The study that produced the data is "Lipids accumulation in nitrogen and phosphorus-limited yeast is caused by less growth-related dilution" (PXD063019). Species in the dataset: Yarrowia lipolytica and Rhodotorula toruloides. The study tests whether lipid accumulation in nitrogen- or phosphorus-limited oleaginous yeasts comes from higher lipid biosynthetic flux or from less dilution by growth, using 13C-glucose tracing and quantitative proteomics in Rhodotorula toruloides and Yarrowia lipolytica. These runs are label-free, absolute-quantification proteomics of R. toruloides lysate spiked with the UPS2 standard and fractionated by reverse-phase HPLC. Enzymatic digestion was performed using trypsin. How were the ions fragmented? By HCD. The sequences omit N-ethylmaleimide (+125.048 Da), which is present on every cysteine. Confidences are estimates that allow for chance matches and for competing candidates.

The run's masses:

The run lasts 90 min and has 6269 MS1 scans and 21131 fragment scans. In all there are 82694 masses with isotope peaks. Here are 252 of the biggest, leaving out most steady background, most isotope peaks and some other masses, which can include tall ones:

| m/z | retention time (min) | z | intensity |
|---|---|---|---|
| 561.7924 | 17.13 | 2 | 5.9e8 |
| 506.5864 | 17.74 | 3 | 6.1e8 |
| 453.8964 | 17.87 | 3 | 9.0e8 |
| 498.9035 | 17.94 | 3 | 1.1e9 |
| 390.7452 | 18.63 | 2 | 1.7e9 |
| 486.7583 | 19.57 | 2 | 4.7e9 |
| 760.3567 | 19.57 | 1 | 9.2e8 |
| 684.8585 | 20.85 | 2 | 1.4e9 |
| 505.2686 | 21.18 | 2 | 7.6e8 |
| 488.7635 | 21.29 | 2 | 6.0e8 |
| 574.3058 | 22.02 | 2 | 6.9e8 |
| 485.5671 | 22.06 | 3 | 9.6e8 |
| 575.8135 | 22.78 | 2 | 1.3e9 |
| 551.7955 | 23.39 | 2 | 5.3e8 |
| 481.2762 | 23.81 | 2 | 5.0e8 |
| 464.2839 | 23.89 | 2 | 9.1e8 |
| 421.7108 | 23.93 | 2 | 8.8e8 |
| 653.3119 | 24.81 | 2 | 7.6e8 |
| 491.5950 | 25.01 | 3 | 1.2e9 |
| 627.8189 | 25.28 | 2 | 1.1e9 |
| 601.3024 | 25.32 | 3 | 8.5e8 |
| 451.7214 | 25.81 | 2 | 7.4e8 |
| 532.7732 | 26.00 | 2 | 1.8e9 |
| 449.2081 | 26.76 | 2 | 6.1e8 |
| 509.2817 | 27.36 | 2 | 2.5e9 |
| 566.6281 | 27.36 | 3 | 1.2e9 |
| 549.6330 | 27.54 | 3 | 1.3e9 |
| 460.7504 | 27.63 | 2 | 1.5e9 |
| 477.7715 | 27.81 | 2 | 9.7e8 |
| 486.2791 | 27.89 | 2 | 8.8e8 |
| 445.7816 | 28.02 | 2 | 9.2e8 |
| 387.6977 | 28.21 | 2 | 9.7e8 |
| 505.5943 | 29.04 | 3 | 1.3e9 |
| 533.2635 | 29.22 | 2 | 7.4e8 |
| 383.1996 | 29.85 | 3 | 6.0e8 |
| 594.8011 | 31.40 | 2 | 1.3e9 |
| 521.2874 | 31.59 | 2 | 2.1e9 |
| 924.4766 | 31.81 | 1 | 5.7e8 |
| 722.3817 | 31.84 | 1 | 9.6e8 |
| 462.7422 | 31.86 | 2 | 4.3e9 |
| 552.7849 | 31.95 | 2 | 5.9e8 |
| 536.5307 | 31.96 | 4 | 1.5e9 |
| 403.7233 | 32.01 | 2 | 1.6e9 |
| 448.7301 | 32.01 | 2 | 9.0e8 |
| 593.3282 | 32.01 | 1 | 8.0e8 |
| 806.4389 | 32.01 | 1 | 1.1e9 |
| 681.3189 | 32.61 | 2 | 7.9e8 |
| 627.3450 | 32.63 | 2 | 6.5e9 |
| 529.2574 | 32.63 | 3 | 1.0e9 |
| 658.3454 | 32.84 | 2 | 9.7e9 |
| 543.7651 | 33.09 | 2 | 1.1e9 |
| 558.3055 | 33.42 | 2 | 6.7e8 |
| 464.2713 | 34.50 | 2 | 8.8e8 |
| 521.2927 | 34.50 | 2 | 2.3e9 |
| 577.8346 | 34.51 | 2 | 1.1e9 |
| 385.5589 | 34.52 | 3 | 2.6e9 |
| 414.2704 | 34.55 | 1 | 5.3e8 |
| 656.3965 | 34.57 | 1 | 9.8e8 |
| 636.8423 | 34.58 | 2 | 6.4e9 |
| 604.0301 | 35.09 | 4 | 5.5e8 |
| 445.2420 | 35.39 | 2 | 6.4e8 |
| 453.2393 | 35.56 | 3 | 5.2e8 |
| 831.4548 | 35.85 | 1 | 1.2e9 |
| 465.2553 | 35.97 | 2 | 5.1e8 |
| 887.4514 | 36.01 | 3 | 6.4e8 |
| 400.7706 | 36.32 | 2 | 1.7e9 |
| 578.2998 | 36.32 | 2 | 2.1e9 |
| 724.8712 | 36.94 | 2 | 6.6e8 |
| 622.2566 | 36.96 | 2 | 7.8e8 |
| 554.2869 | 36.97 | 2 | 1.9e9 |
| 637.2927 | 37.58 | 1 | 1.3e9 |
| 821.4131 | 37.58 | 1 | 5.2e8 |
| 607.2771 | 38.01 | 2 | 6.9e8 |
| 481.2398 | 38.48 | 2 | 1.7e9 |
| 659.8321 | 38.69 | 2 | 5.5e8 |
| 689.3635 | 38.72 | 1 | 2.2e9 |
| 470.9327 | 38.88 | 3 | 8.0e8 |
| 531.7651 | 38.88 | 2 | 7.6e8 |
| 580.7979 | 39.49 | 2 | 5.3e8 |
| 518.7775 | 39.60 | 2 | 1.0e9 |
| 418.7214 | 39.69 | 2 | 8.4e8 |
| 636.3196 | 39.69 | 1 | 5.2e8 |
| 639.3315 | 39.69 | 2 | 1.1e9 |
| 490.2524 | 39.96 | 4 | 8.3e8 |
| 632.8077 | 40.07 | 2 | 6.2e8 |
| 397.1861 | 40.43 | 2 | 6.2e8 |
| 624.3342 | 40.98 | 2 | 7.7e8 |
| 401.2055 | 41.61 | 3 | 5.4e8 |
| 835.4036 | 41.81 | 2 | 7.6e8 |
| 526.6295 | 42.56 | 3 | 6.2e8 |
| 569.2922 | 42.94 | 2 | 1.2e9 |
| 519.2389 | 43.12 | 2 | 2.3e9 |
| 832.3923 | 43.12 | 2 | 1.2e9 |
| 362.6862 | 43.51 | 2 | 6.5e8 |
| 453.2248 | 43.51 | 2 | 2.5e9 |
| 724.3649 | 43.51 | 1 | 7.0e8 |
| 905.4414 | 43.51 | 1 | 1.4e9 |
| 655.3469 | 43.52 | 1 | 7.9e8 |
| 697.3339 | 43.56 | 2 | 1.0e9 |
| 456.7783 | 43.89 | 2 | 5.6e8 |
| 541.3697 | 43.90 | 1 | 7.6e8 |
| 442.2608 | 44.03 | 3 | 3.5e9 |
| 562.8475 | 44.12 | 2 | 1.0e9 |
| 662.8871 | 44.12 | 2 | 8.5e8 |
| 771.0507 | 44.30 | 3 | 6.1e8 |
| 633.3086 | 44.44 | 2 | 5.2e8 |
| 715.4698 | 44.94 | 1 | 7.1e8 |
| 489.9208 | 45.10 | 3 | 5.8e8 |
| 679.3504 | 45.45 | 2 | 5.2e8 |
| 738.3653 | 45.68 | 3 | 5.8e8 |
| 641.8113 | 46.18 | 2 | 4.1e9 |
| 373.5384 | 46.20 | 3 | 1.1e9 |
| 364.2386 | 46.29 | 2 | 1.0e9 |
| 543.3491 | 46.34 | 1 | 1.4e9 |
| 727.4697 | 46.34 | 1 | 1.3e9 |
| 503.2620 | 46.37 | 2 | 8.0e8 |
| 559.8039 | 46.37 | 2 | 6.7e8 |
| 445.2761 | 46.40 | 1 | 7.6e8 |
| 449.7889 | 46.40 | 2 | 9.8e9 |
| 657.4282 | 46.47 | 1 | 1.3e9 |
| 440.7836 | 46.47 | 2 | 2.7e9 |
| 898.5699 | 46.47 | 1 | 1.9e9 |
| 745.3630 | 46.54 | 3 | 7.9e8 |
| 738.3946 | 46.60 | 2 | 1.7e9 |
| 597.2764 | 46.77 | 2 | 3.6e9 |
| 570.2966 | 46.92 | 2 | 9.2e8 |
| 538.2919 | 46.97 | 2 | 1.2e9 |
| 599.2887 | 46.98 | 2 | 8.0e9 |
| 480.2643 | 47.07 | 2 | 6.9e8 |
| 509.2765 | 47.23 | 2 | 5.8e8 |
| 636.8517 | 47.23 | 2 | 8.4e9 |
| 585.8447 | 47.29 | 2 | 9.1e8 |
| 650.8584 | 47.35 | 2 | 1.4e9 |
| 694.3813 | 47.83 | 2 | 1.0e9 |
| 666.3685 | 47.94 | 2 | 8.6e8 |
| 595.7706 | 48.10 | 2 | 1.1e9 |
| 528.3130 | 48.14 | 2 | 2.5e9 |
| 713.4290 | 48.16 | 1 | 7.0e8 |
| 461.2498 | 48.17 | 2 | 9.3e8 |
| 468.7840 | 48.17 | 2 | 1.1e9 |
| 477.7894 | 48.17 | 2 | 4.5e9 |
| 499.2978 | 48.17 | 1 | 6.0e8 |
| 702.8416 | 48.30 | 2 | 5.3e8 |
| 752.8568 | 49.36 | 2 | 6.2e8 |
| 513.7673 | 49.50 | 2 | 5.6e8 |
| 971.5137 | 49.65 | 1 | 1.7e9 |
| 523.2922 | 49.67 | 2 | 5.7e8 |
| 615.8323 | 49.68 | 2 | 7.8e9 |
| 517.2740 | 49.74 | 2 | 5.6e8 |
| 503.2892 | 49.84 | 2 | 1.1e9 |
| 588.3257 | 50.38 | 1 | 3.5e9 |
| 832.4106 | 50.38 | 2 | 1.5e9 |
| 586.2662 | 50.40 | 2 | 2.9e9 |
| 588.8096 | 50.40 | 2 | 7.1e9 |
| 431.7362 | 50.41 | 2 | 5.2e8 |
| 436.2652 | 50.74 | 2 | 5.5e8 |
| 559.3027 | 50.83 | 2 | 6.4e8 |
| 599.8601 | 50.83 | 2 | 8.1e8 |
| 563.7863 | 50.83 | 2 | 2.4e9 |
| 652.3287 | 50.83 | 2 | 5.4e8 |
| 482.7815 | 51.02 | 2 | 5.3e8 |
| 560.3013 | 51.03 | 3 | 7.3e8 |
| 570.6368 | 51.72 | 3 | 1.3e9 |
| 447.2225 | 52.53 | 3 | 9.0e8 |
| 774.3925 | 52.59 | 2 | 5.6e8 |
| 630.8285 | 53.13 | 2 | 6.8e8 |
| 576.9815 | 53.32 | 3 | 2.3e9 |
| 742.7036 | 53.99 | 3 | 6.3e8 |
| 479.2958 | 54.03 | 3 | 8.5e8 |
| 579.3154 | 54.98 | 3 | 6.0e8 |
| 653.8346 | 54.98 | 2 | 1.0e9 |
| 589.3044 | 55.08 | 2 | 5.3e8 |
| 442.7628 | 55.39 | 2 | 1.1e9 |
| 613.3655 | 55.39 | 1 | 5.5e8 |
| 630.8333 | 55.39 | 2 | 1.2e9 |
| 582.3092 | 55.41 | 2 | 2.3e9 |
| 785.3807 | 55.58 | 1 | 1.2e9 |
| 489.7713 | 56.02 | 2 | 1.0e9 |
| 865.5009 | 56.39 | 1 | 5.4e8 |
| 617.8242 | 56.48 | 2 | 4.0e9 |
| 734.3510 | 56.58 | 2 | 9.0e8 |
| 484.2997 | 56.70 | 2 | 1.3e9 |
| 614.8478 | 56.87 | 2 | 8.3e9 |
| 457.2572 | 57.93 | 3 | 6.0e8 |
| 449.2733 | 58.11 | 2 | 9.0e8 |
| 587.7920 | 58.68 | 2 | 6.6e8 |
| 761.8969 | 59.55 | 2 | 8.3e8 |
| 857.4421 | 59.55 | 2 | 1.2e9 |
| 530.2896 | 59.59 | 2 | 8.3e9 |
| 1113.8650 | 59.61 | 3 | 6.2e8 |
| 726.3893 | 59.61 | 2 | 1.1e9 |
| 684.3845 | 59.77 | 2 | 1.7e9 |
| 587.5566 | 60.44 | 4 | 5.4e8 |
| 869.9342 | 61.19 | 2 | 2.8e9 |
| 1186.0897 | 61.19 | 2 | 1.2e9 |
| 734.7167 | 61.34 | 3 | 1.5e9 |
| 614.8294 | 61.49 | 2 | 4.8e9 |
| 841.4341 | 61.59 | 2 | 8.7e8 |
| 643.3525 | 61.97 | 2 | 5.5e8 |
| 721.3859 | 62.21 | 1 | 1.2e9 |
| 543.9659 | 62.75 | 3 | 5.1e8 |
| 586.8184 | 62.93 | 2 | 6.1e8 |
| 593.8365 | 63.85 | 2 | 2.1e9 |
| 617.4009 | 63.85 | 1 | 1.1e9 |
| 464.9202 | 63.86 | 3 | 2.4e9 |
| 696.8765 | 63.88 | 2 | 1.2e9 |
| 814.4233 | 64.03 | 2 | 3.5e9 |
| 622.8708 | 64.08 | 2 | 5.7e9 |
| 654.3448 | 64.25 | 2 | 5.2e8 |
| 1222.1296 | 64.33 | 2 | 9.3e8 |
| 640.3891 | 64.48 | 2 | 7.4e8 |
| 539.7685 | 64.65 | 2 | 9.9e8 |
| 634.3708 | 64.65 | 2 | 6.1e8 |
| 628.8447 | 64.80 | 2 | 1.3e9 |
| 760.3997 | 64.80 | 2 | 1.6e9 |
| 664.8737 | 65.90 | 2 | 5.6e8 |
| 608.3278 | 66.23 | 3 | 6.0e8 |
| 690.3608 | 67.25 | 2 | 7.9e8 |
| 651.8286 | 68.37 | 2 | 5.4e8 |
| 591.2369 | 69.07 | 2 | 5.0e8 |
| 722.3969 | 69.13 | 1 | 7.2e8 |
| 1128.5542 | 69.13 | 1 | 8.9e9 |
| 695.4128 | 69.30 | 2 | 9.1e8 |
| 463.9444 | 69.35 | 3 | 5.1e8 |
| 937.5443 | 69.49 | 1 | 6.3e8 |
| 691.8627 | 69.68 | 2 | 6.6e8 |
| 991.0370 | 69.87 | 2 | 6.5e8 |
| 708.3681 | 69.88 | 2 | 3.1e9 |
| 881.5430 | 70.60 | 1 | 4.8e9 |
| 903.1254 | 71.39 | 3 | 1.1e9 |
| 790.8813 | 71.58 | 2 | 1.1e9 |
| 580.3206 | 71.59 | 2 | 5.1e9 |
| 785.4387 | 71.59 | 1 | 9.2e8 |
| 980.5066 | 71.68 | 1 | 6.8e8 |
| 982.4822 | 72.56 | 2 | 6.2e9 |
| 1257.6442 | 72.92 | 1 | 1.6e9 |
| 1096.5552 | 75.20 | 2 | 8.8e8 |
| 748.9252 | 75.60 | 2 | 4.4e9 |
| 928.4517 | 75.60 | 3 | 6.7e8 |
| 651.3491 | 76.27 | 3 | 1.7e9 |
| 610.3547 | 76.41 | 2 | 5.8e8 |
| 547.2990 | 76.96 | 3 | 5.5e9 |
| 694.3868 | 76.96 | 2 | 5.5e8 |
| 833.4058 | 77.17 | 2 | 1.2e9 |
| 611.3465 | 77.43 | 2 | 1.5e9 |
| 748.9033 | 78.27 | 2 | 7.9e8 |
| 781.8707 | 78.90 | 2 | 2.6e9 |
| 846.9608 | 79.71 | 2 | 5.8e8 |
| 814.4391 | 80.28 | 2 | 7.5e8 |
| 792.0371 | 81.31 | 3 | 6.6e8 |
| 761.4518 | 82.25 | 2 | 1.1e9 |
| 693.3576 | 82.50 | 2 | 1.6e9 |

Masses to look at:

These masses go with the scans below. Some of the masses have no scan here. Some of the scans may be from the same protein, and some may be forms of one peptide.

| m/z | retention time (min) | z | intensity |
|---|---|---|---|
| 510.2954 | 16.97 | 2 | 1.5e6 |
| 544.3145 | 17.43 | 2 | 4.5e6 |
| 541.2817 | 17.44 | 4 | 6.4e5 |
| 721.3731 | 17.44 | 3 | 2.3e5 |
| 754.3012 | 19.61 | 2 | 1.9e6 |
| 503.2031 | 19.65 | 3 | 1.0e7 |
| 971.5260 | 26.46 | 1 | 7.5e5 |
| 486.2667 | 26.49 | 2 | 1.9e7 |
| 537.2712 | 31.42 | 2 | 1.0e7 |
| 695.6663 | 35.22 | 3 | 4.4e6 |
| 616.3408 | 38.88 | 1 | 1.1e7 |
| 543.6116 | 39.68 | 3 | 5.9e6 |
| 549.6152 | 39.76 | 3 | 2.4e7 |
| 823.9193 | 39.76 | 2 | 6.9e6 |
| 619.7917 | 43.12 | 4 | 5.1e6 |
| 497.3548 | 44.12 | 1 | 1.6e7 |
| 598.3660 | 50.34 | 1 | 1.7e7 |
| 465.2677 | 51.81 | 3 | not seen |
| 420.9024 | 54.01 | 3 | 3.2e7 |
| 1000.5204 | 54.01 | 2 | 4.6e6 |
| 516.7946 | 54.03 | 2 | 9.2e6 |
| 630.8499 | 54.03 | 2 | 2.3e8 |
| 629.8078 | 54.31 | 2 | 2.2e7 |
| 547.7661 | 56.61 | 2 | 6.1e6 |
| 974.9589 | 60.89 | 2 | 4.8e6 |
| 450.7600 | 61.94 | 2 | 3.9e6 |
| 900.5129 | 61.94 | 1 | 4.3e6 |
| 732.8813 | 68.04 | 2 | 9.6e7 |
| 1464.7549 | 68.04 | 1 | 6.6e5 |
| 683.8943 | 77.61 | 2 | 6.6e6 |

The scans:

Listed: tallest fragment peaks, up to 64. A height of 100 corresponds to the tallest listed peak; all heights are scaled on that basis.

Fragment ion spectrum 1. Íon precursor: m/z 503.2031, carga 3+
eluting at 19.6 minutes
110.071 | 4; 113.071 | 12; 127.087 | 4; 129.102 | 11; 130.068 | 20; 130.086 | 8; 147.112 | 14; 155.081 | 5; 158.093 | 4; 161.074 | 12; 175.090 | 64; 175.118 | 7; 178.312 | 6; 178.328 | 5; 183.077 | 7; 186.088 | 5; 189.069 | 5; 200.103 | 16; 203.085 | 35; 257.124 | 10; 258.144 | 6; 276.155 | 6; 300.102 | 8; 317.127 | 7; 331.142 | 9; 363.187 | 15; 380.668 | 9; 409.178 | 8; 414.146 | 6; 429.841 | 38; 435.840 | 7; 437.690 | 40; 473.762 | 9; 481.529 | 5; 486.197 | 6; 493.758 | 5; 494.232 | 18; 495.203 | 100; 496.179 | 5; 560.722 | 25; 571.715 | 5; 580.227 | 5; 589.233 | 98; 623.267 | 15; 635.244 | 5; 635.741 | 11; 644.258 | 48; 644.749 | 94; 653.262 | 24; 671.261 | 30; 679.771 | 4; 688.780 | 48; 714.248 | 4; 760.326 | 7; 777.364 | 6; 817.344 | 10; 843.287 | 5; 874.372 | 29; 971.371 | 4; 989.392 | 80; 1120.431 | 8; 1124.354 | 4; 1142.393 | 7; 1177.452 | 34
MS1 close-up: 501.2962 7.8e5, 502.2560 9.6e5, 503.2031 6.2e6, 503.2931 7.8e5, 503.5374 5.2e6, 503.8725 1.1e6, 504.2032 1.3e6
Candidate: MAQGMN[Deamidated]GGHEMSEK
Confidence: 0.99
Assignments: H immonium = 110.071; y(1)-H2O = 129.102; y(2)-NH3++ = 130.068; y(1)-NH3 = 130.086; y(1) = 147.112; int. QG-CO = 158.093; int. GM-CO = 161.074; a(2) = 175.090; int. QG = 186.088; int. GM = 189.069; int. AQ = 200.103; b(2) = 203.085; int. AQG = 257.124; y(2)-H2O = 258.144; y(2) = 276.155; int. QGM = 317.127; b(3) = 331.142; y(3) = 363.187; y(6)++ = 380.668; y(7)++ = 409.178; y(12)+++ = 435.840; y(8)++ = 437.690; y(9)-H2O++ = 486.197; y(4) = 494.232; y(9)++ = 495.203; y(10)++ = 560.722; y(11)-H2O++ = 580.227; y(11)++ = 589.233; y(5) = 623.267; y(12)-H2O++ = 644.258; y(12)-NH3++ = 644.749; y(12)++ = 653.262; y(13)-H2O++ = 679.771; y(13)++ = 688.780; y(6) = 760.326; y(7) = 817.344; y(8) = 874.372; y(9) = 989.392; y(10) = 1120.431; y(11) = 1177.452

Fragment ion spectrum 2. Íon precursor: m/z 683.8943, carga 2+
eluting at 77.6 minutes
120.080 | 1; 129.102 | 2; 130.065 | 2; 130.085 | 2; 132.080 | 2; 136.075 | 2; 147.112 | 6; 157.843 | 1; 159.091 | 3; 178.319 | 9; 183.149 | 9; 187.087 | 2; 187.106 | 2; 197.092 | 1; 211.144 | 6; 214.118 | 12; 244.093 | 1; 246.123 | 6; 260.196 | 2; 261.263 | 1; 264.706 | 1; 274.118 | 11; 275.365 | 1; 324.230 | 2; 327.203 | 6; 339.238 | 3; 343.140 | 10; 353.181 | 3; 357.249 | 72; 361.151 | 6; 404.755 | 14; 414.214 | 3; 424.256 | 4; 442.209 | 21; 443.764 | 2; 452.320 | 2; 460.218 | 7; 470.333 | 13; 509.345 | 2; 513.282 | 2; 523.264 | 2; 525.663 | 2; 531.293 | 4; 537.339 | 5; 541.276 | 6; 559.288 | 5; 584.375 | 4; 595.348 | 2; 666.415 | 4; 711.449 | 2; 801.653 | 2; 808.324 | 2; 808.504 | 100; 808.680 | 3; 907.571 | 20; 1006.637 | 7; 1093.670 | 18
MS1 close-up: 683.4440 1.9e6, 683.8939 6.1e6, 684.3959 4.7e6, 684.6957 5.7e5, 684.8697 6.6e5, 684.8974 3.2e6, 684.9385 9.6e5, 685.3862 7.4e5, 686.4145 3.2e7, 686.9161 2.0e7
Candidate: SWSVVPPLVVQR
Confidence: 0.90
Assignments: W immonium = 159.091; int. PL-CO = 183.149; int. SV = 187.106; int. PL = 211.144; a(2) = 246.123; b(2) = 274.118; int. VVQ = 327.203; b(3)-H2O = 343.140; b(3) = 361.151; y(7)++ = 404.755; b(4)-H2O = 442.209; b(4) = 460.218; a(5) = 531.293; int. PLVVQ = 537.339; b(5)-H2O = 541.276; b(5) = 559.288; y(6) = 711.449; y(7) = 808.504; y(8) = 907.571; y(9) = 1006.637; y(10) = 1093.670

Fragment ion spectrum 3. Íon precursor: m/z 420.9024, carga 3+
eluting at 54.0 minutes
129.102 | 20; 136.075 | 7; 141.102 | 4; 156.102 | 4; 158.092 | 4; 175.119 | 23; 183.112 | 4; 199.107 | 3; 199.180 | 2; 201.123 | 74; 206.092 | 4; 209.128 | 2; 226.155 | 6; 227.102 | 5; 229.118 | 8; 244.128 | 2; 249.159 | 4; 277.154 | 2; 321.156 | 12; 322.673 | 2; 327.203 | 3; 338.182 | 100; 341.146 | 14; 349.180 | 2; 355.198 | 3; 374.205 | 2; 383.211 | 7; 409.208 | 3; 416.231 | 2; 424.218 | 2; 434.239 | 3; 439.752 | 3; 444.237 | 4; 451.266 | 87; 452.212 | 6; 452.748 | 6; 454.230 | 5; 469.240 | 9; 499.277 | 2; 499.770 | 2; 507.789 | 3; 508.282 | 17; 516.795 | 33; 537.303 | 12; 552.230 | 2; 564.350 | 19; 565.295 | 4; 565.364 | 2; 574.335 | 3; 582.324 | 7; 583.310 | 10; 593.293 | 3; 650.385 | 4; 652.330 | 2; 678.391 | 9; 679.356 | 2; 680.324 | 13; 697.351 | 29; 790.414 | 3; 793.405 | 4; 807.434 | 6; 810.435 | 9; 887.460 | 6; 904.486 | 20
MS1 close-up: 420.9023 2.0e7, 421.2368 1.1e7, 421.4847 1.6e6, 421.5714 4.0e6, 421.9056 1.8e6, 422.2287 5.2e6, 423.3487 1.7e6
Candidate: DIKPENLLYR
Confidence: 0.75
Also possible: DLKPENILYR, probability 0.20
The sequence fits with Ile and with Leu.
Assignments under the best match: Y immonium = 136.075; y(1)-NH3 = 158.092; y(1) = 175.119; int. PE-CO = 199.107; a(2) = 201.123; int. KP = 226.155; int. PE = 227.102; b(2) = 229.118; int. LY-CO = 249.159; int. LY = 277.154; y(2)-NH3 = 321.156; y(2) = 338.182; int. PEN = 341.146; b(6)++ = 349.180; int. KPE = 355.198; y(3)-NH3 = 434.239; y(7)-NH3++ = 444.237; y(3) = 451.266; y(7)++ = 452.748; int. PENL = 454.230; int. KPEN = 469.240; y(8)-H2O++ = 507.789; y(8)-NH3++ = 508.282; y(8)++ = 516.795; y(4) = 564.350; b(5)-H2O = 565.295; b(5) = 583.310; y(5) = 678.391; b(6)-NH3 = 680.324; b(6) = 697.351; y(6)-NH3 = 790.414; b(7)-NH3 = 793.405; y(6) = 807.434; b(7) = 810.435; y(7)-NH3 = 887.460; y(7) = 904.486

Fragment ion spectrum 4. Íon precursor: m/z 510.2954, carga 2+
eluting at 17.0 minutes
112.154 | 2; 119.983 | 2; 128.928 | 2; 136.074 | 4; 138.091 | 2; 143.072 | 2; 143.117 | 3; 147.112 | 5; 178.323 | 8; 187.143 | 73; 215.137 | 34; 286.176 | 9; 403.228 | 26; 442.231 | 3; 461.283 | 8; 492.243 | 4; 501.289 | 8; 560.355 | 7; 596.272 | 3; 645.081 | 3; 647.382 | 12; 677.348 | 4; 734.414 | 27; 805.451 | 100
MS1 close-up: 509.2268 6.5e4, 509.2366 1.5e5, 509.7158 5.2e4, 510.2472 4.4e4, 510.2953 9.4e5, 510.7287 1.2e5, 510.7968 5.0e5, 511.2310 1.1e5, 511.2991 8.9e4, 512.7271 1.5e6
Candidate: TIASSVSARK
Confidence: 0.99
Assignments: y(1) = 147.112; a(2) = 187.143; b(2) = 215.137; b(3) = 286.176; y(8)++ = 403.228; b(5)-H2O = 442.231; y(4) = 461.283; parent-H2O++ = 501.289; y(5) = 560.355; y(6) = 647.382; y(7) = 734.414; y(8) = 805.451

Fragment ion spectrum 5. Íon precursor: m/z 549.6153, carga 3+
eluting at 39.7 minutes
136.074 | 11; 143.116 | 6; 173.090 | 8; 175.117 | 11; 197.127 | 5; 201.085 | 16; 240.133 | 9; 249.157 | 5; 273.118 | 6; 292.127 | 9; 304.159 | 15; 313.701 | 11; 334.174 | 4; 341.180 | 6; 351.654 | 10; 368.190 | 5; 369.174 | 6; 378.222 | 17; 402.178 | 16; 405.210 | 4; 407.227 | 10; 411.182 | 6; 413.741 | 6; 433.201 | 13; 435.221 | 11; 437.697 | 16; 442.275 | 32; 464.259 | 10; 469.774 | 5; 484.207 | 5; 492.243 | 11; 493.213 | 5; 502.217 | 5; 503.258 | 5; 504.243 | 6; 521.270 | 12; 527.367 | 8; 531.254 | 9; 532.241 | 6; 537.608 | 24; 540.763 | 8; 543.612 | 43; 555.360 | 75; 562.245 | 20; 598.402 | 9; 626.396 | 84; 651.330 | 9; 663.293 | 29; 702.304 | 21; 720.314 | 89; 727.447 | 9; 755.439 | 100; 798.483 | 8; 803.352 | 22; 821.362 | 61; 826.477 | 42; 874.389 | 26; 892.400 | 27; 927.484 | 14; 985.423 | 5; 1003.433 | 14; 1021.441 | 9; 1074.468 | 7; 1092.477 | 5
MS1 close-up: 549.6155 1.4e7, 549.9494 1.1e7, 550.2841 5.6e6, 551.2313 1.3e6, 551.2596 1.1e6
Candidate: RATLLAEATGTEEER
Confidence: 0.99
Assignments: int. AT = 173.090; y(1) = 175.117; int. AE = 201.085; y(2) = 304.159; b(6)++ = 313.701; y(6)-H2O++ = 351.654; b(7)++ = 378.222; y(7)-H2O++ = 402.178; y(7)++ = 411.182; b(8)++ = 413.741; y(3) = 433.201; y(8)-H2O++ = 437.697; b(4) = 442.275; b(9)++ = 464.259; y(9)-H2O++ = 502.217; a(5) = 527.367; parent-H2O+++ = 543.612; b(5) = 555.360; y(4) = 562.245; a(6) = 598.402; b(6) = 626.396; y(5) = 663.293; y(6)-H2O = 702.304; y(6) = 720.314; a(7) = 727.447; b(7) = 755.439; a(8) = 798.483; y(7)-H2O = 803.352; y(7) = 821.362; b(8) = 826.477; y(8)-H2O = 874.389; y(8) = 892.400; y(9)-H2O = 1003.433; y(9) = 1021.441; y(10)-H2O = 1074.468; y(10) = 1092.477

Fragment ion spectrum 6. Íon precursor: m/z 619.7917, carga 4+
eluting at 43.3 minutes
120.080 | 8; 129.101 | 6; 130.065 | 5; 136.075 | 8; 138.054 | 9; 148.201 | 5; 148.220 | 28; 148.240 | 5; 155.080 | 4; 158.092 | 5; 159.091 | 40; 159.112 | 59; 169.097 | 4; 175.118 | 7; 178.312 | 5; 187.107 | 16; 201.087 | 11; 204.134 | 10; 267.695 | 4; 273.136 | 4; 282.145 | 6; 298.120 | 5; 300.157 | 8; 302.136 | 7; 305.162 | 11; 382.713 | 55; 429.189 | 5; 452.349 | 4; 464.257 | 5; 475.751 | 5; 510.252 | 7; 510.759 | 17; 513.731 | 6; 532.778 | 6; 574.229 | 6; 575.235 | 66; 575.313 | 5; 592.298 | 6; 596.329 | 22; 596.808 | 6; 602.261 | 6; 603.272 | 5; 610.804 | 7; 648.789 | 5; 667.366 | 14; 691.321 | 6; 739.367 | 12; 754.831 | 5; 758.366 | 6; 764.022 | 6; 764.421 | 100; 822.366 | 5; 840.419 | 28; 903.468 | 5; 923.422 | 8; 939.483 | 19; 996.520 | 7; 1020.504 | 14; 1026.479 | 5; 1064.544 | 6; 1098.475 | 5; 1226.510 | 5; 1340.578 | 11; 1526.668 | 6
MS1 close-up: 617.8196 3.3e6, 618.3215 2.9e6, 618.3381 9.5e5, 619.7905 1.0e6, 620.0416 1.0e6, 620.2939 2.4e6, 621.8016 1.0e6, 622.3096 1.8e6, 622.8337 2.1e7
Candidate: SVDSGPGHSFGGAGAGAGGWPAGGVHAR
Confidence: 0.90
Assignments: F immonium = 120.080; y(1)-NH3 = 158.092; W immonium = 159.091; a(2) = 159.112; b(2)-H2O = 169.097; y(1) = 175.118; b(2) = 187.107; b(3) = 302.136; y(8)++ = 382.713; int. GHSF = 429.189; y(9)++ = 475.751; y(11)++ = 532.778; y(6) = 596.329; y(13)++ = 596.808; y(7) = 667.366; b(19)-H2O++ = 754.831; y(26)+++ = 764.022; y(8) = 764.421; y(11) = 1064.544; b(19) = 1526.668

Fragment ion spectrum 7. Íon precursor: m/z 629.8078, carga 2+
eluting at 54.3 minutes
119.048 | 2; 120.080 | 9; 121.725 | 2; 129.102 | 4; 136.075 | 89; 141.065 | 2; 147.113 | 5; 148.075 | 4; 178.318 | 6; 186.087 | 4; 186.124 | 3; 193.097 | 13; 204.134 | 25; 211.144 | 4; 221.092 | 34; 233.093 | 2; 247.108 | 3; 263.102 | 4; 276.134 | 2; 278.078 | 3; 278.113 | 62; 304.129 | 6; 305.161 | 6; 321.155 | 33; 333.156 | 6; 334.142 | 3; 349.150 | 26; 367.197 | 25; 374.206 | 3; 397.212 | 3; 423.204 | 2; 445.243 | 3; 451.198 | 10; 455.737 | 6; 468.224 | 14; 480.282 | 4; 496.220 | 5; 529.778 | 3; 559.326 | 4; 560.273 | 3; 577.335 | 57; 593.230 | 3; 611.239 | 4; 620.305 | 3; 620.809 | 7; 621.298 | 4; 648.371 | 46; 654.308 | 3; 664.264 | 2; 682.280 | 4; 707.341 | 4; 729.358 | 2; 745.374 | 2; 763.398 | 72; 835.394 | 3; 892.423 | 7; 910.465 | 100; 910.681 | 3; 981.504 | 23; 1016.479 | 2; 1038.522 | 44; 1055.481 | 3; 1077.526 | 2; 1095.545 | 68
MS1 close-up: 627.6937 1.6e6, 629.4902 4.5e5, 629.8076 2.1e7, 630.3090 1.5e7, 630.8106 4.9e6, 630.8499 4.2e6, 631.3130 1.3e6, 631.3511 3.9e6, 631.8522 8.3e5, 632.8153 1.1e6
Candidate: YGGAFDAPLYGK
Confidence: 0.99
Assignments: F immonium = 120.080; y(1)-H2O = 129.102; Y immonium = 136.075; y(1) = 147.113; int. GGA = 186.087; y(2)-H2O = 186.124; a(2) = 193.097; y(2) = 204.134; int. PL = 211.144; b(2) = 221.092; int. FD = 263.102; int. GAF = 276.134; b(3) = 278.113; a(4) = 321.155; int. GGAF = 333.156; int. AFD = 334.142; b(4) = 349.150; y(3) = 367.197; int. PLY = 374.206; int. APLY = 445.243; y(8)++ = 455.737; a(5) = 468.224; y(4) = 480.282; b(5) = 496.220; y(5) = 577.335; b(6)-H2O = 593.230; b(6) = 611.239; parent-H2O++ = 620.809; parent-NH3++ = 621.298; y(6) = 648.371; b(7) = 682.280; y(7) = 763.398; b(9) = 892.423; y(8) = 910.465; y(9) = 981.504; y(10) = 1038.522; b(10) = 1055.481; y(11)-H2O = 1077.526; y(11) = 1095.545

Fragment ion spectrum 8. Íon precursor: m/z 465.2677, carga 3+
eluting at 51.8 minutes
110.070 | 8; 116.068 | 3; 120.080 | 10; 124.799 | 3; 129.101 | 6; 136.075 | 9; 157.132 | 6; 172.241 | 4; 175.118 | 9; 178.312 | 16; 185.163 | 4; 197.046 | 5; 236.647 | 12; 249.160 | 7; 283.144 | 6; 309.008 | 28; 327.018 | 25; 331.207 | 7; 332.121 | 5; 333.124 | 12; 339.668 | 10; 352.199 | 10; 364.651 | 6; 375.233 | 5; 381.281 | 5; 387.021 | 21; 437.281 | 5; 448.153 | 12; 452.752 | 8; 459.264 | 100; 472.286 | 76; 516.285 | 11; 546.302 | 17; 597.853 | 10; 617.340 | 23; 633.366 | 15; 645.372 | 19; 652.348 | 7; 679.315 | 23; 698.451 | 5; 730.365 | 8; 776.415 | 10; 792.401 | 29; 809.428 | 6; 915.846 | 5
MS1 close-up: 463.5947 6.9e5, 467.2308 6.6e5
Candidate: QAQRPDLLPSLR
Confidence: 0.99
Assignments: y(1) = 175.118; y(4)++ = 236.647; b(6)-H2O++ = 339.668; y(3) = 375.233; b(8)-H2O++ = 452.752; parent-H2O+++ = 459.264; y(4) = 472.286; y(10)++ = 597.853; y(11)++ = 633.366; b(6)-NH3 = 679.315; y(6) = 698.451; b(7)-NH3 = 792.401; b(7) = 809.428

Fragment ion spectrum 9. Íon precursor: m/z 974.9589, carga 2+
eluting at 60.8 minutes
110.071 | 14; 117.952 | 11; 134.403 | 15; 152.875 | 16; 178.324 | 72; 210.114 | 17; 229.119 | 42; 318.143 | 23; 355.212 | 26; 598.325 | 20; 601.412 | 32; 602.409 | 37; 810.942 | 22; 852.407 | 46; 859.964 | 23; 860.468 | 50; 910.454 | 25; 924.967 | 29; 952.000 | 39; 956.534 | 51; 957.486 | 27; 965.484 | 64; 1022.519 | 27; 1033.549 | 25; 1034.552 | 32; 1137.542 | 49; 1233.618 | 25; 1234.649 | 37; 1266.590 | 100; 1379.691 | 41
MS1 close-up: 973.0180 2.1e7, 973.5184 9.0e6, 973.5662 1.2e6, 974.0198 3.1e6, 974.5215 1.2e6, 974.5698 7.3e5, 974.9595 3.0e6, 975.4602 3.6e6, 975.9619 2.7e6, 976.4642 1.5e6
Candidate: AYTSFLEDGINSSSASATK
Confidence: 0.90
Assignments: b(3)-H2O = 318.143; y(9) = 852.407; y(10) = 965.484; y(11) = 1022.519; y(12) = 1137.542; y(13) = 1266.590; y(14) = 1379.691

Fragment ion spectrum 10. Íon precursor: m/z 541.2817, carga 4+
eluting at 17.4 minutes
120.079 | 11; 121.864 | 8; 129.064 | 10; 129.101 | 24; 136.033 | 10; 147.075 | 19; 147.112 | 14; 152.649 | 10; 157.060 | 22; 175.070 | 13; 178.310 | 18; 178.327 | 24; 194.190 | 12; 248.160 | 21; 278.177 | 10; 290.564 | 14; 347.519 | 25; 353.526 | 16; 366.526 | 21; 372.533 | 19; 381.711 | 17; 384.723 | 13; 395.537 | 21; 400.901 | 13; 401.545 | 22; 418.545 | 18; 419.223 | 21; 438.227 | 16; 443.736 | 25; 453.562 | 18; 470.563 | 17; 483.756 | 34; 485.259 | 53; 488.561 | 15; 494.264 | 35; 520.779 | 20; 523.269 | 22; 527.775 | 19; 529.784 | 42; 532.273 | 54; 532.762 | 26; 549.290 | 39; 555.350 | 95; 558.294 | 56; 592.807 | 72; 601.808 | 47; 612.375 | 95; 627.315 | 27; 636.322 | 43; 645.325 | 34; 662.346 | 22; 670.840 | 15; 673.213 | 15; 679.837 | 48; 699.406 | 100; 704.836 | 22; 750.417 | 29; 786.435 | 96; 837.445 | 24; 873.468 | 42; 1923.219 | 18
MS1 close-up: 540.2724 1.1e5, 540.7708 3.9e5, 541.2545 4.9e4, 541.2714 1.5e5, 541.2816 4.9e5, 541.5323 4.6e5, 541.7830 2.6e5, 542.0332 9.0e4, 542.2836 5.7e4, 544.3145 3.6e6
Candidate: RKPTSASTGTAGSSSSSGPPITK
Confidence: 0.99
Assignments: y(1)-H2O = 129.101; int. SS-CO = 147.075; y(1) = 147.112; int. SS-H2O = 157.060; int. SS = 175.070; y(2) = 248.160; y(5)++ = 278.177; b(11)+++ = 353.526; b(12)+++ = 372.533; y(8)-H2O++ = 384.723; b(13)+++ = 401.545; b(9)++ = 443.736; b(10)-H2O++ = 485.259; b(10)++ = 494.264; b(11)-H2O++ = 520.779; b(11)++ = 529.784; b(12)-H2O++ = 549.290; y(5) = 555.350; b(12)++ = 558.294; b(13)-H2O++ = 592.807; b(13)++ = 601.808; y(6) = 612.375; b(14)-H2O++ = 636.322; b(14)++ = 645.325; b(15)-H2O++ = 679.837; y(7) = 699.406; y(8) = 786.435; y(9) = 873.468

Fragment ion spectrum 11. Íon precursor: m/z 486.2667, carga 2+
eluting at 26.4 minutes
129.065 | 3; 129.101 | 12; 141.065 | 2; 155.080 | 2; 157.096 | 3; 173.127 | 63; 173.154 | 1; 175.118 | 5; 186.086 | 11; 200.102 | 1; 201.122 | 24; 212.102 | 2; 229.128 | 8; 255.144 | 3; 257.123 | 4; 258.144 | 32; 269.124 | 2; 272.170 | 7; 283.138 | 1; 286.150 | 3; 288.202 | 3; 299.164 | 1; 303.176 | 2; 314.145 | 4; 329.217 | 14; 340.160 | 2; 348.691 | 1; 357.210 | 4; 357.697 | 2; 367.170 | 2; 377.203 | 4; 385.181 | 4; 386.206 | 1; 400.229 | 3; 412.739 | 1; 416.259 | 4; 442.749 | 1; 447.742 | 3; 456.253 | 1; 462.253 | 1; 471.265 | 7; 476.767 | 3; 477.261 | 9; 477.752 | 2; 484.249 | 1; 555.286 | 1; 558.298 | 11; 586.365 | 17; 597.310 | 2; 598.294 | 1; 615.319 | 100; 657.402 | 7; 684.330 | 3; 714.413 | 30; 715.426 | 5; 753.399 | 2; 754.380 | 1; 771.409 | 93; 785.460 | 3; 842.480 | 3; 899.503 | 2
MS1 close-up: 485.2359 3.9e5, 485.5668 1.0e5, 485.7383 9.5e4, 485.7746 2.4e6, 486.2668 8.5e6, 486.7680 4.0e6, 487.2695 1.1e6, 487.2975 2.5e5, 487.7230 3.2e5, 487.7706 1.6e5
Candidate: SLGVGSAQPR
Confidence: 0.99
Assignments: int. GV-CO = 129.101; int. GV = 157.096; a(2) = 173.127; y(1) = 175.118; int. AQ = 200.102; b(2) = 201.122; y(2)-NH3 = 255.144; b(3) = 258.144; y(2) = 272.170; a(4) = 329.217; y(7)-H2O++ = 348.691; b(4) = 357.210; y(7)++ = 357.697; y(8)-H2O++ = 377.203; y(8)++ = 386.206; y(3) = 400.229; y(9)++ = 442.749; y(4) = 471.265; parent-H2O++ = 477.261; parent-NH3++ = 477.752; y(5) = 558.298; y(6)-H2O = 597.310; y(6)-NH3 = 598.294; y(6) = 615.319; y(8)-H2O = 753.399; y(8)-NH3 = 754.380; y(8) = 771.409

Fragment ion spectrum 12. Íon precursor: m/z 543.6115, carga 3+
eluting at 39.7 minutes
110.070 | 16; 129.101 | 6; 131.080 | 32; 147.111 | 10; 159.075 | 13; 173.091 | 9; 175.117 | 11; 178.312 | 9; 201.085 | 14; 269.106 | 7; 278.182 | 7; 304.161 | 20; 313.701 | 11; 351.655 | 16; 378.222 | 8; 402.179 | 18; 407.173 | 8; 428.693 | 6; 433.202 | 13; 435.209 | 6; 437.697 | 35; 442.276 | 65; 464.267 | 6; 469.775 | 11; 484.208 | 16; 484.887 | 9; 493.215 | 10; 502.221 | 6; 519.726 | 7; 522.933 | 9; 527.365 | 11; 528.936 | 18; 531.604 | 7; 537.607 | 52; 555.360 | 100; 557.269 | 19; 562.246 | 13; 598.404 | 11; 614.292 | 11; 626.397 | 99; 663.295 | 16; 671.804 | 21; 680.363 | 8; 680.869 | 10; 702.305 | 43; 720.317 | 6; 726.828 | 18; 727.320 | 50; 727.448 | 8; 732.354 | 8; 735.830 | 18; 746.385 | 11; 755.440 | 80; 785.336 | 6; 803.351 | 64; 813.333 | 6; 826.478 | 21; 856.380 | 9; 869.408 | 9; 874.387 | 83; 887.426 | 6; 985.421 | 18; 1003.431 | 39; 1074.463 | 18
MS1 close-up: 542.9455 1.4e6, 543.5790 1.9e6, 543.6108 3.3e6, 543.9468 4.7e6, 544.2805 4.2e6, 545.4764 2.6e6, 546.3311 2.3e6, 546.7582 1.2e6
Candidate: RATLLAEATGT[Dehydrated]EEER
Confidence: 0.40
Also possible: RATLLAEAT[Dehydrated]GTEEER, probability 0.30; anything else, probability 0.30
Same sequence; the site is what is uncertain.
Assignments under the best match: int. TG-CO = 131.080; int. TG = 159.075; int. AT = 173.091; y(1) = 175.117; int. AE = 201.085; b(5)++ = 278.182; y(2) = 304.161; b(6)++ = 313.701; y(6)++ = 351.655; b(7)++ = 378.222; y(7)++ = 402.179; y(8)-H2O++ = 428.693; y(3) = 433.202; y(8)++ = 437.697; b(4) = 442.276; b(9)++ = 464.267; y(9)-H2O++ = 493.215; y(9)++ = 502.221; a(5) = 527.365; parent-H2O+++ = 537.607; b(5) = 555.360; y(4) = 562.246; a(6) = 598.404; b(6) = 626.397; y(6) = 702.305; a(7) = 727.448; b(7) = 755.440; y(7)-H2O = 785.336; y(7) = 803.351; b(8) = 826.478; y(8)-H2O = 856.380; y(8) = 874.387; y(9)-H2O = 985.421; y(9) = 1003.431; y(10) = 1074.463

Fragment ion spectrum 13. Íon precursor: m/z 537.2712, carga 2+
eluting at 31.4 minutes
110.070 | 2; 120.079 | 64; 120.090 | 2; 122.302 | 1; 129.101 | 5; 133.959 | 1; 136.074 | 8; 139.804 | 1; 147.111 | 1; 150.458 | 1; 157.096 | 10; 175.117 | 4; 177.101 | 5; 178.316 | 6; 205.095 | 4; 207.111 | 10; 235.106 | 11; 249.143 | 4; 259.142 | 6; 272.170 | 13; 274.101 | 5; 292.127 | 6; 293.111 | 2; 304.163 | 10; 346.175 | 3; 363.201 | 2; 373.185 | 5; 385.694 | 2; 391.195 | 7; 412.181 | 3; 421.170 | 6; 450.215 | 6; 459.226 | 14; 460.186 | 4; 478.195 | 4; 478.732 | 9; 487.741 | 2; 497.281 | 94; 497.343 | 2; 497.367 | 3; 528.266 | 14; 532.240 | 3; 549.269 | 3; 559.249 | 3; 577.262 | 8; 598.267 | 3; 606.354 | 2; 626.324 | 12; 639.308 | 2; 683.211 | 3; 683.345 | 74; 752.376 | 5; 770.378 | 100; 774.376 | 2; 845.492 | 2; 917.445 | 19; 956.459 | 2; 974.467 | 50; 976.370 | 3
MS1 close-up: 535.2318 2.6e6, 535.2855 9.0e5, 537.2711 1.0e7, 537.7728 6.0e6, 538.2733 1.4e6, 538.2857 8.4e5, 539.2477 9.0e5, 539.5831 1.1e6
Candidate: VGFSGEPQPR
Confidence: 0.99
Assignments: F immonium = 120.079; a(2) = 129.101; b(2) = 157.096; y(1) = 175.117; int. GF-CO = 177.101; int. GF = 205.095; int. FS-CO = 207.111; int. FS = 235.106; y(2) = 272.170; int. SGE = 274.101; int. GFS = 292.127; b(3) = 304.163; a(4) = 363.201; b(4)-H2O = 373.185; y(7)++ = 385.694; b(4) = 391.195; int. GEPQ = 412.181; int. FSGE = 421.170; y(8)-H2O++ = 450.215; y(8)++ = 459.226; y(9)-H2O++ = 478.732; y(9)++ = 487.741; y(4) = 497.281; parent-H2O++ = 528.266; a(6) = 549.269; b(6)-H2O = 559.249; b(6) = 577.262; y(5) = 626.324; y(6) = 683.345; y(7)-H2O = 752.376; y(7) = 770.378; y(8) = 917.445; y(9)-H2O = 956.459; y(9) = 974.467

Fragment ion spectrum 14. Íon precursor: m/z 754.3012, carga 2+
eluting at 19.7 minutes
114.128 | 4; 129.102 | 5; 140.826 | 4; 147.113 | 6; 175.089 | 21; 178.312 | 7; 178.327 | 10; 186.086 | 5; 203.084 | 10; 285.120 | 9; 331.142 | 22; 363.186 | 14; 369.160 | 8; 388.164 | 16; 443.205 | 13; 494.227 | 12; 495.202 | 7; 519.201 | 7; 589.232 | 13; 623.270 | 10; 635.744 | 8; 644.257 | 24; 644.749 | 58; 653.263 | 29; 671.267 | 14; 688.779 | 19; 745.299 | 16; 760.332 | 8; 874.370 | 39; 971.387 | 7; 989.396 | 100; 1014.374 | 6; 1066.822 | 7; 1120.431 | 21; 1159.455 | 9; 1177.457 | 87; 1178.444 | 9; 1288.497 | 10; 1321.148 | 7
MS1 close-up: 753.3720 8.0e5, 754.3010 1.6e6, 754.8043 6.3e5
Same neutral mass as scan 1, in a different charge state and at about the same time. The peaks in common include scan 1's y(8), y(9), y(9)++, y(10), y(11), y(11)++, y(12)++ and y(13)++.
Candidate: MAQGMN[Deamidated]GGHEMSEK
Confidence: 0.99
Assignments: y(1)-H2O = 129.102; y(1) = 147.113; a(2) = 175.089; int. QG = 186.086; b(2) = 203.084; b(3) = 331.142; y(3) = 363.186; b(4) = 388.164; y(4) = 494.227; y(9)++ = 495.202; b(5) = 519.201; y(11)++ = 589.232; y(5) = 623.270; y(12)-H2O++ = 644.257; y(12)-NH3++ = 644.749; y(12)++ = 653.263; y(13)++ = 688.779; parent-H2O++ = 745.299; y(6) = 760.332; y(8) = 874.370; y(9)-H2O = 971.387; y(9) = 989.396; b(10) = 1014.374; y(10) = 1120.431; y(11)-H2O = 1159.455; y(11) = 1177.457; y(12)-NH3 = 1288.497

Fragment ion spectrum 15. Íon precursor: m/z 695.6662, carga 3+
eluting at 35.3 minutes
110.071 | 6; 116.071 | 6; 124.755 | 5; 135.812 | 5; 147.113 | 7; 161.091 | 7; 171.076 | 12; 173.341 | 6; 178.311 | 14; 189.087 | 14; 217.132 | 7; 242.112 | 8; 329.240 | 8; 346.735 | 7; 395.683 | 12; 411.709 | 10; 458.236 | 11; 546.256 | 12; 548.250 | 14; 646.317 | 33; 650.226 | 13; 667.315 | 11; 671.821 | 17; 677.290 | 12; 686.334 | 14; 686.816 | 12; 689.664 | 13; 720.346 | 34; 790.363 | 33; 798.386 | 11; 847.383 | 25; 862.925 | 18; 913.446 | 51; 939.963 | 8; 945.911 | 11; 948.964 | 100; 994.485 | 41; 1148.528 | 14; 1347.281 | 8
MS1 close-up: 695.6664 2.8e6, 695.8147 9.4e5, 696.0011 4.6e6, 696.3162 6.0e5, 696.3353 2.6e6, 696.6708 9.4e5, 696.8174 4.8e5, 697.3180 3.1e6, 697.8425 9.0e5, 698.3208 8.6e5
Candidate: STATERPPPGPFGPSDEQSK
Confidence: 0.99
Assignments: y(1) = 147.113; a(2) = 161.091; b(2)-H2O = 171.076; b(2) = 189.087; b(3)-H2O = 242.112; y(7)++ = 395.683; b(8)-H2O++ = 411.709; int. ATER = 458.236; y(10)++ = 546.256; b(6) = 646.317; y(13)++ = 671.821; parent-H2O+++ = 689.664; y(14)++ = 720.346; y(7) = 790.363; y(8) = 847.383; y(16)++ = 862.925; y(17)++ = 913.446; y(18)-H2O++ = 939.963; y(18)++ = 948.964; y(11) = 1148.528

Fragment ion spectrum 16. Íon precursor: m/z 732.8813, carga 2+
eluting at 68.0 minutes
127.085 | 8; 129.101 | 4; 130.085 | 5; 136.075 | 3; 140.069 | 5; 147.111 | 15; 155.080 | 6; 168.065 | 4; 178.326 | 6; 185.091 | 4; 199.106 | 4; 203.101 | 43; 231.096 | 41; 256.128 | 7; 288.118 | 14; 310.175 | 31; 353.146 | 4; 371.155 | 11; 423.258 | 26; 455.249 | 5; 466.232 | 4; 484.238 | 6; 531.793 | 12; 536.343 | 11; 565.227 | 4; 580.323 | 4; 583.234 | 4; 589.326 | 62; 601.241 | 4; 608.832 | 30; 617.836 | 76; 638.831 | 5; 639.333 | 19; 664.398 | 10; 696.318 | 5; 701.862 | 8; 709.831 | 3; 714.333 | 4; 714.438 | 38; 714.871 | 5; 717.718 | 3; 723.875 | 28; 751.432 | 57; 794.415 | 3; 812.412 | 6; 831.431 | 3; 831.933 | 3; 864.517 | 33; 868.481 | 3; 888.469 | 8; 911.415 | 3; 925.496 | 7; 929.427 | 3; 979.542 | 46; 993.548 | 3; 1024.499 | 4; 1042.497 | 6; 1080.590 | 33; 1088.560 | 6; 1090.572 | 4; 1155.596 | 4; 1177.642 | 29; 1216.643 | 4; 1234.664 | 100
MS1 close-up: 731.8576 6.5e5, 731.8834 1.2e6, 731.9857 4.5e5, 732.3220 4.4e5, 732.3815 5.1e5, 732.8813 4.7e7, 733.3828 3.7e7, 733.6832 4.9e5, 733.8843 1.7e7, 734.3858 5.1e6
Candidate: TEGPTDLSQILYK
Confidence: 0.99
Assignments: int. GP-CO = 127.085; y(1)-H2O = 129.101; y(1)-NH3 = 130.085; Y immonium = 136.075; y(1) = 147.111; int. GP = 155.080; int. PT = 199.106; a(2) = 203.101; b(2) = 231.096; int. GPT = 256.128; b(3) = 288.118; y(2) = 310.175; int. GPTD = 371.155; y(3) = 423.258; y(9)-H2O++ = 531.793; y(4) = 536.343; y(10)-H2O++ = 580.323; b(6)-H2O = 583.234; y(10)++ = 589.326; b(6) = 601.241; y(11)-H2O++ = 608.832; y(11)++ = 617.836; y(5) = 664.398; b(7)-H2O = 696.318; b(7) = 714.333; parent-H2O++ = 723.875; y(6) = 751.432; y(7) = 864.517; b(9)-H2O = 911.415; b(9) = 929.427; y(8) = 979.542; b(10)-H2O = 1024.499; b(10) = 1042.497; y(9) = 1080.590; b(11) = 1155.596; y(10) = 1177.642; y(11)-H2O = 1216.643; y(11) = 1234.664

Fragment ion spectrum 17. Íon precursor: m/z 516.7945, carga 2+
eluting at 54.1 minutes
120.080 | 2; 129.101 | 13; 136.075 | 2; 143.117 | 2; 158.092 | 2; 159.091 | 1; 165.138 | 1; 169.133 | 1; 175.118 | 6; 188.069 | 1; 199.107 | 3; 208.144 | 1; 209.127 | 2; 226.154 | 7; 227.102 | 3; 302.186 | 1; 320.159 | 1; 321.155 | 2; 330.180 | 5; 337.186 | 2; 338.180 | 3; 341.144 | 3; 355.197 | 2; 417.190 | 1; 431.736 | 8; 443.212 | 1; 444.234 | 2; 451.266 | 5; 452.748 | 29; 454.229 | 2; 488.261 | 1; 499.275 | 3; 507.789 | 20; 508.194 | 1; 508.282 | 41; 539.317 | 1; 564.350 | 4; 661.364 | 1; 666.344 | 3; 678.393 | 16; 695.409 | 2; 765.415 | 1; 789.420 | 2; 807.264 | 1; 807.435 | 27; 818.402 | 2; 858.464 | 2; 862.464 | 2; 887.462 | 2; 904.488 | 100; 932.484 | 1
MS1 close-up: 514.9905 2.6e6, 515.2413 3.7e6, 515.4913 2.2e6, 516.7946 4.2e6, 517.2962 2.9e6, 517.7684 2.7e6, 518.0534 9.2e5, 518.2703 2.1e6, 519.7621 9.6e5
Candidate: KPENLLYR
Confidence: 0.98
Assignments: Y immonium = 136.075; y(1)-NH3 = 158.092; y(1) = 175.118; int. PE-CO = 199.107; b(2)-H2O = 208.144; b(2)-NH3 = 209.127; b(2) = 226.154; int. PE = 227.102; y(2)-NH3 = 321.155; b(3)-H2O = 337.186; y(2) = 338.180; int. PEN = 341.144; b(3) = 355.197; y(7)-NH3++ = 444.234; y(3) = 451.266; y(7)++ = 452.748; int. PENL = 454.229; parent-H2O++ = 507.789; parent-NH3++ = 508.282; y(4) = 564.350; y(5)-NH3 = 661.364; y(5) = 678.393; b(6) = 695.409; y(6)-H2O = 789.420; y(6) = 807.435; b(7) = 858.464; y(7)-NH3 = 887.462; y(7) = 904.488

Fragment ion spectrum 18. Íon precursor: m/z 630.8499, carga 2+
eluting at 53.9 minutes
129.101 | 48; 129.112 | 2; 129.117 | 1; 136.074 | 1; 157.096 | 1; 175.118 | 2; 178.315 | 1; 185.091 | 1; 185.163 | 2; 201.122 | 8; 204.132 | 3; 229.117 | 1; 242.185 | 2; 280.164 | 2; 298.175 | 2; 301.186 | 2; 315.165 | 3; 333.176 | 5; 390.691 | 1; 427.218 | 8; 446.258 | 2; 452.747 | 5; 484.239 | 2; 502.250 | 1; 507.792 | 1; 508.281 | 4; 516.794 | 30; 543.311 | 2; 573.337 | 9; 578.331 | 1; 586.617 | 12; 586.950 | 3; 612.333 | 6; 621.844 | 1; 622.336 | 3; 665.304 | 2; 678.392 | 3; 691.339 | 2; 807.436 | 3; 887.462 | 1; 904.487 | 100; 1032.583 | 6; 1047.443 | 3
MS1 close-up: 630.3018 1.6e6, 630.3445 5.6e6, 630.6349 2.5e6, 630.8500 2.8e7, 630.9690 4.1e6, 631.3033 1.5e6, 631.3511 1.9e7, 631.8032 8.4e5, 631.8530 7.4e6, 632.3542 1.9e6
Compared with scan 17, this peptide measures about 228.11 Da heavier. The two peak together, so the shorter may have broken off the longer in the ion source. The peaks in common include that scan's y(1), y(5), y(6), y(7) and y(7)++.
Candidate: DIKPENLLYR
Confidence: 0.75
Also possible: DLKPENILYR, probability 0.20
The sequence fits with Ile and with Leu.
Assignments under the best match: R immonium = 129.112; Y immonium = 136.074; y(1) = 175.118; a(2) = 201.122; b(2) = 229.117; int. IK = 242.185; y(7)++ = 452.747; y(8)-H2O++ = 507.792; y(8)-NH3++ = 508.281; y(8)++ = 516.794; y(9)++ = 573.337; parent-H2O++ = 621.844; parent-NH3++ = 622.336; y(5) = 678.392; y(6) = 807.436; y(7)-NH3 = 887.462; y(7) = 904.487; y(8) = 1032.583

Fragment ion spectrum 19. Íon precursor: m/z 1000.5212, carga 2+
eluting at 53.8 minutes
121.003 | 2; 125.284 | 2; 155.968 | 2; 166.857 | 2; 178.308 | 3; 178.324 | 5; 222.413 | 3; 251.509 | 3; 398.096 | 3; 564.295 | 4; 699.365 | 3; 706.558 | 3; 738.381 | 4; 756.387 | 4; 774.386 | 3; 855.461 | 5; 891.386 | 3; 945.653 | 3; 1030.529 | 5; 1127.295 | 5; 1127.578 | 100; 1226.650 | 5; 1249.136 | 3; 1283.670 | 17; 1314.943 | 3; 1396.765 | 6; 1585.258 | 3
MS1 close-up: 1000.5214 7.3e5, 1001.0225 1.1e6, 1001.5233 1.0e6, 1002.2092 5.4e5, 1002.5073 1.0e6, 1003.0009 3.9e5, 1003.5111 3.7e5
Candidate: GVSSVSSLGVPPQGSTNSLAR
Confidence: 0.90
Assignments: y(11)++ = 564.295; b(8)-H2O = 699.365; b(9)-H2O = 756.387; b(10)-H2O = 855.461; y(10) = 1030.529; y(11) = 1127.578; y(12) = 1226.650; y(13) = 1283.670; y(14) = 1396.765

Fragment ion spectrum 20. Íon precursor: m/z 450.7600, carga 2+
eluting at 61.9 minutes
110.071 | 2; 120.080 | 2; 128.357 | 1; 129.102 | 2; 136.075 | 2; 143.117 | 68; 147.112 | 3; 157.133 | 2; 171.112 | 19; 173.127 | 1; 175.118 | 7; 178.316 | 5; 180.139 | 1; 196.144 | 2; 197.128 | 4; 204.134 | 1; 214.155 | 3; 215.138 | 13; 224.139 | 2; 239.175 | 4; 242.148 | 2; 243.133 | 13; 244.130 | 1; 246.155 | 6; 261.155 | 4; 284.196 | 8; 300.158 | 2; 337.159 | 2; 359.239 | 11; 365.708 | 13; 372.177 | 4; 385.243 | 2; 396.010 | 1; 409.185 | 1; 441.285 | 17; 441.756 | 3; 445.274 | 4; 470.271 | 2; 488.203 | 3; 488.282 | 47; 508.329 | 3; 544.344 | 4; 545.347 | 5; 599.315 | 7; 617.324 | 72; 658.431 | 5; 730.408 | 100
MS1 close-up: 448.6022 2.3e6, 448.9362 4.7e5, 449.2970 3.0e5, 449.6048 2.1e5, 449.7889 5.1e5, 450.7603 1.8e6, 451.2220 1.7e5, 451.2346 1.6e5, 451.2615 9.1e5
Candidate: GILEELAR
Confidence: 0.95
Assignments: a(2) = 143.117; b(2) = 171.112; y(1) = 175.118; int. LE-CO = 215.138; int. LE = 243.133; y(2) = 246.155; b(3) = 284.196; y(5)-H2O++ = 300.158; y(3) = 359.239; y(6)++ = 365.708; int. LEE = 372.177; parent-H2O++ = 441.756; y(4)-H2O = 470.271; y(4) = 488.282; y(5)-H2O = 599.315; y(5) = 617.324; y(6) = 730.408

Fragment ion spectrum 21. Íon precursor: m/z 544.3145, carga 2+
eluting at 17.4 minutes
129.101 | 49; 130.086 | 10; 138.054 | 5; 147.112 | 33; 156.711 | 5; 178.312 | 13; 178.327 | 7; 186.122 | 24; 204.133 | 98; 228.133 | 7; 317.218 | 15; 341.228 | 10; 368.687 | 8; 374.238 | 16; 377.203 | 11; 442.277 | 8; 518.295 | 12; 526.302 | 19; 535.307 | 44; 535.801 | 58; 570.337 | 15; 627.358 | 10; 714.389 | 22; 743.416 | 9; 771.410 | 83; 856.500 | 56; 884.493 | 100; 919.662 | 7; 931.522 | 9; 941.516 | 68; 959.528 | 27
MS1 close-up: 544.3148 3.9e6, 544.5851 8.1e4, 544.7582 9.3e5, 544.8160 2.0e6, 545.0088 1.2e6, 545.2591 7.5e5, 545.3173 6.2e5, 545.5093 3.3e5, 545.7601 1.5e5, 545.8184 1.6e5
Candidate: RLATQGSGLGK
Confidence: 0.99
Assignments: y(1)-H2O = 129.101; y(1)-NH3 = 130.086; y(1) = 147.112; y(2)-H2O = 186.122; y(2) = 204.133; int. GLG = 228.133; y(3) = 317.218; b(3) = 341.228; y(4) = 374.238; b(8)-H2O++ = 377.203; b(4) = 442.277; y(6) = 518.295; parent-H2O++ = 535.307; parent-NH3++ = 535.801; b(5) = 570.337; b(6) = 627.358; b(7) = 714.389; a(8) = 743.416; b(8) = 771.410; a(9) = 856.500; b(9) = 884.493; y(10) = 931.522; b(10) = 941.516

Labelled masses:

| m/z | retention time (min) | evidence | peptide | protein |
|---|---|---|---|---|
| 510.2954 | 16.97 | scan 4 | TIASSVSARK | 60S ribosomal protein L32 (A0A061BI04) |
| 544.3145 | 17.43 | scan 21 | RLATQGSGLGK | Enzyme activator (A0A0K3CIA8) |
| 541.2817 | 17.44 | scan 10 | RKPTSASTGTAGSSSSSGPPITK | Enzyme activator (A0A0K3CIA8) |
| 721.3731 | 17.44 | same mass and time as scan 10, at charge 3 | RKPTSASTGTAGSSSSSGPPITK | Enzyme activator (A0A0K3CIA8) |
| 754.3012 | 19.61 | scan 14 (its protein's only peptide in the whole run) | MAQGMN[Deamidated]GGHEMSEK | Ammonium transporter (A0A0K3CC54) (rests on one peptide) |
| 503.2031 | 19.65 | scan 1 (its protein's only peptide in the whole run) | MAQGMN[Deamidated]GGHEMSEK | Ammonium transporter (A0A0K3CC54) (rests on one peptide) |
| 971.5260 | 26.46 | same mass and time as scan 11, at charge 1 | SLGVGSAQPR | FGENESH: predicted gene_3.505 protein (A0A0K3CBC2) |
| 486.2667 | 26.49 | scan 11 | SLGVGSAQPR | FGENESH: predicted gene_3.505 protein (A0A0K3CBC2) |
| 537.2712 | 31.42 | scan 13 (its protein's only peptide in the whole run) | VGFSGEPQPR | Actin (A0A0K3CF72) (rests on one peptide) |
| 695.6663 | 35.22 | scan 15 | STATERPPPGPFGPSDEQSK | FGENESH: predicted gene_3.505 protein (A0A0K3CBC2) |
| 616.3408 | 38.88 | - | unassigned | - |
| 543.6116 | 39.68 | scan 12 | RATLLAEATGT[Dehydrated]EEER (only a guess) | RHTO0S18e00298g1_1 (A0A061BES9), if the peptide is right |
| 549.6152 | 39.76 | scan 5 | RATLLAEATGTEEER | RHTO0S18e00298g1_1 (A0A061BES9) |
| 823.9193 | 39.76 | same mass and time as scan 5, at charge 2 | RATLLAEATGTEEER | RHTO0S18e00298g1_1 (A0A061BES9) |
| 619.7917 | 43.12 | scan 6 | SVDSGPGHSFGGAGAGAGGWPAGGVHAR | Enzyme activator (A0A0K3CIA8) |
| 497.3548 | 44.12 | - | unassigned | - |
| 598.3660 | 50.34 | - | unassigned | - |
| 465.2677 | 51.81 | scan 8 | QAQRPDLLPSLR | RHTO0S18e00298g1_1 (A0A061BES9) |
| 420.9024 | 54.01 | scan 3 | DIKPENLLYR (I or L uncertain) | RHTO0S18e00298g1_1 (A0A061BES9) |
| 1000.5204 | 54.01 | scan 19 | GVSSVSSLGVPPQGSTNSLAR | Enzyme activator (A0A0K3CIA8) |
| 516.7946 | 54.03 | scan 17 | KPENLLYR | RHTO0S18e00298g1_1 (A0A061BES9) |
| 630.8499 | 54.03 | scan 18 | DIKPENLLYR (I or L uncertain) | RHTO0S18e00298g1_1 (A0A061BES9) |
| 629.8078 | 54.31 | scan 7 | YGGAFDAPLYGK | Enzyme activator (A0A0K3CIA8) |
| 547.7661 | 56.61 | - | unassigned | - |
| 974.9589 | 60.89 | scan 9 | AYTSFLEDGINSSSASATK | ATP-dependent RNA helicase (A0A0K3CE24) |
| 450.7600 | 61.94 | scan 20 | GILEELAR | ATP-dependent RNA helicase (A0A0K3CE24) |
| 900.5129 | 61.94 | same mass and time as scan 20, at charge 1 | GILEELAR | ATP-dependent RNA helicase (A0A0K3CE24) |
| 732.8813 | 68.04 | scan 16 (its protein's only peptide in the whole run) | TEGPTDLSQILYK | BY PROTMAP: gi|472584917|gb|EMS22492.1| quinone oxidoreductase [Rhodosporidium toruloides NP11] gi|647400947|emb|CDR46817.1| RHTO0S13e02190g1_1 [Rhodosporidium toruloides] (A0A0K3CVC2) (rests on one peptide) |
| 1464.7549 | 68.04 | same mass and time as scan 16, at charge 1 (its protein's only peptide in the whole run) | TEGPTDLSQILYK | BY PROTMAP: gi|472584917|gb|EMS22492.1| quinone oxidoreductase [Rhodosporidium toruloides NP11] gi|647400947|emb|CDR46817.1| RHTO0S13e02190g1_1 [Rhodosporidium toruloides] (A0A0K3CVC2) (rests on one peptide) |
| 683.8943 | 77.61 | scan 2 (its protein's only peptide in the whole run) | SWSVVPPLVVQR | Vacuolar amino acid transporter 4 (A0A511KPH2) (rests on one peptide) |

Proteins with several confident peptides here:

- Scans 3, 5, 8, 17 and 18: 4 peptides of RHTO0S18e00298g1_1 (RHTO0S_18e00298g, A0A061BES9). These scans cover residues 132-141, 282-293 and 323-337 of its 366 residues. Scan 12 may belong here too.
- Scans 6, 7, 10, 19 and 21: 5 peptides of Enzyme activator (FGENESH: predicted gene_10.77, A0A0K3CIA8). These scans cover residues 250-277, 286-297, 470-490, 504-526 and 587-597 of its 928 residues.
- Scans 9 and 20: 2 peptides of ATP-dependent RNA helicase (FGENESH: predicted gene_5.589, A0A0K3CE24). These scans cover residues 439-446 and 752-770 of its 942 residues.
- Scans 11 and 15: 2 peptides of FGENESH: predicted gene_3.505 protein (FGENESH: predicted gene_3.505, A0A0K3CBC2). These scans cover residues 487-496 and 539-558 of its 769 residues.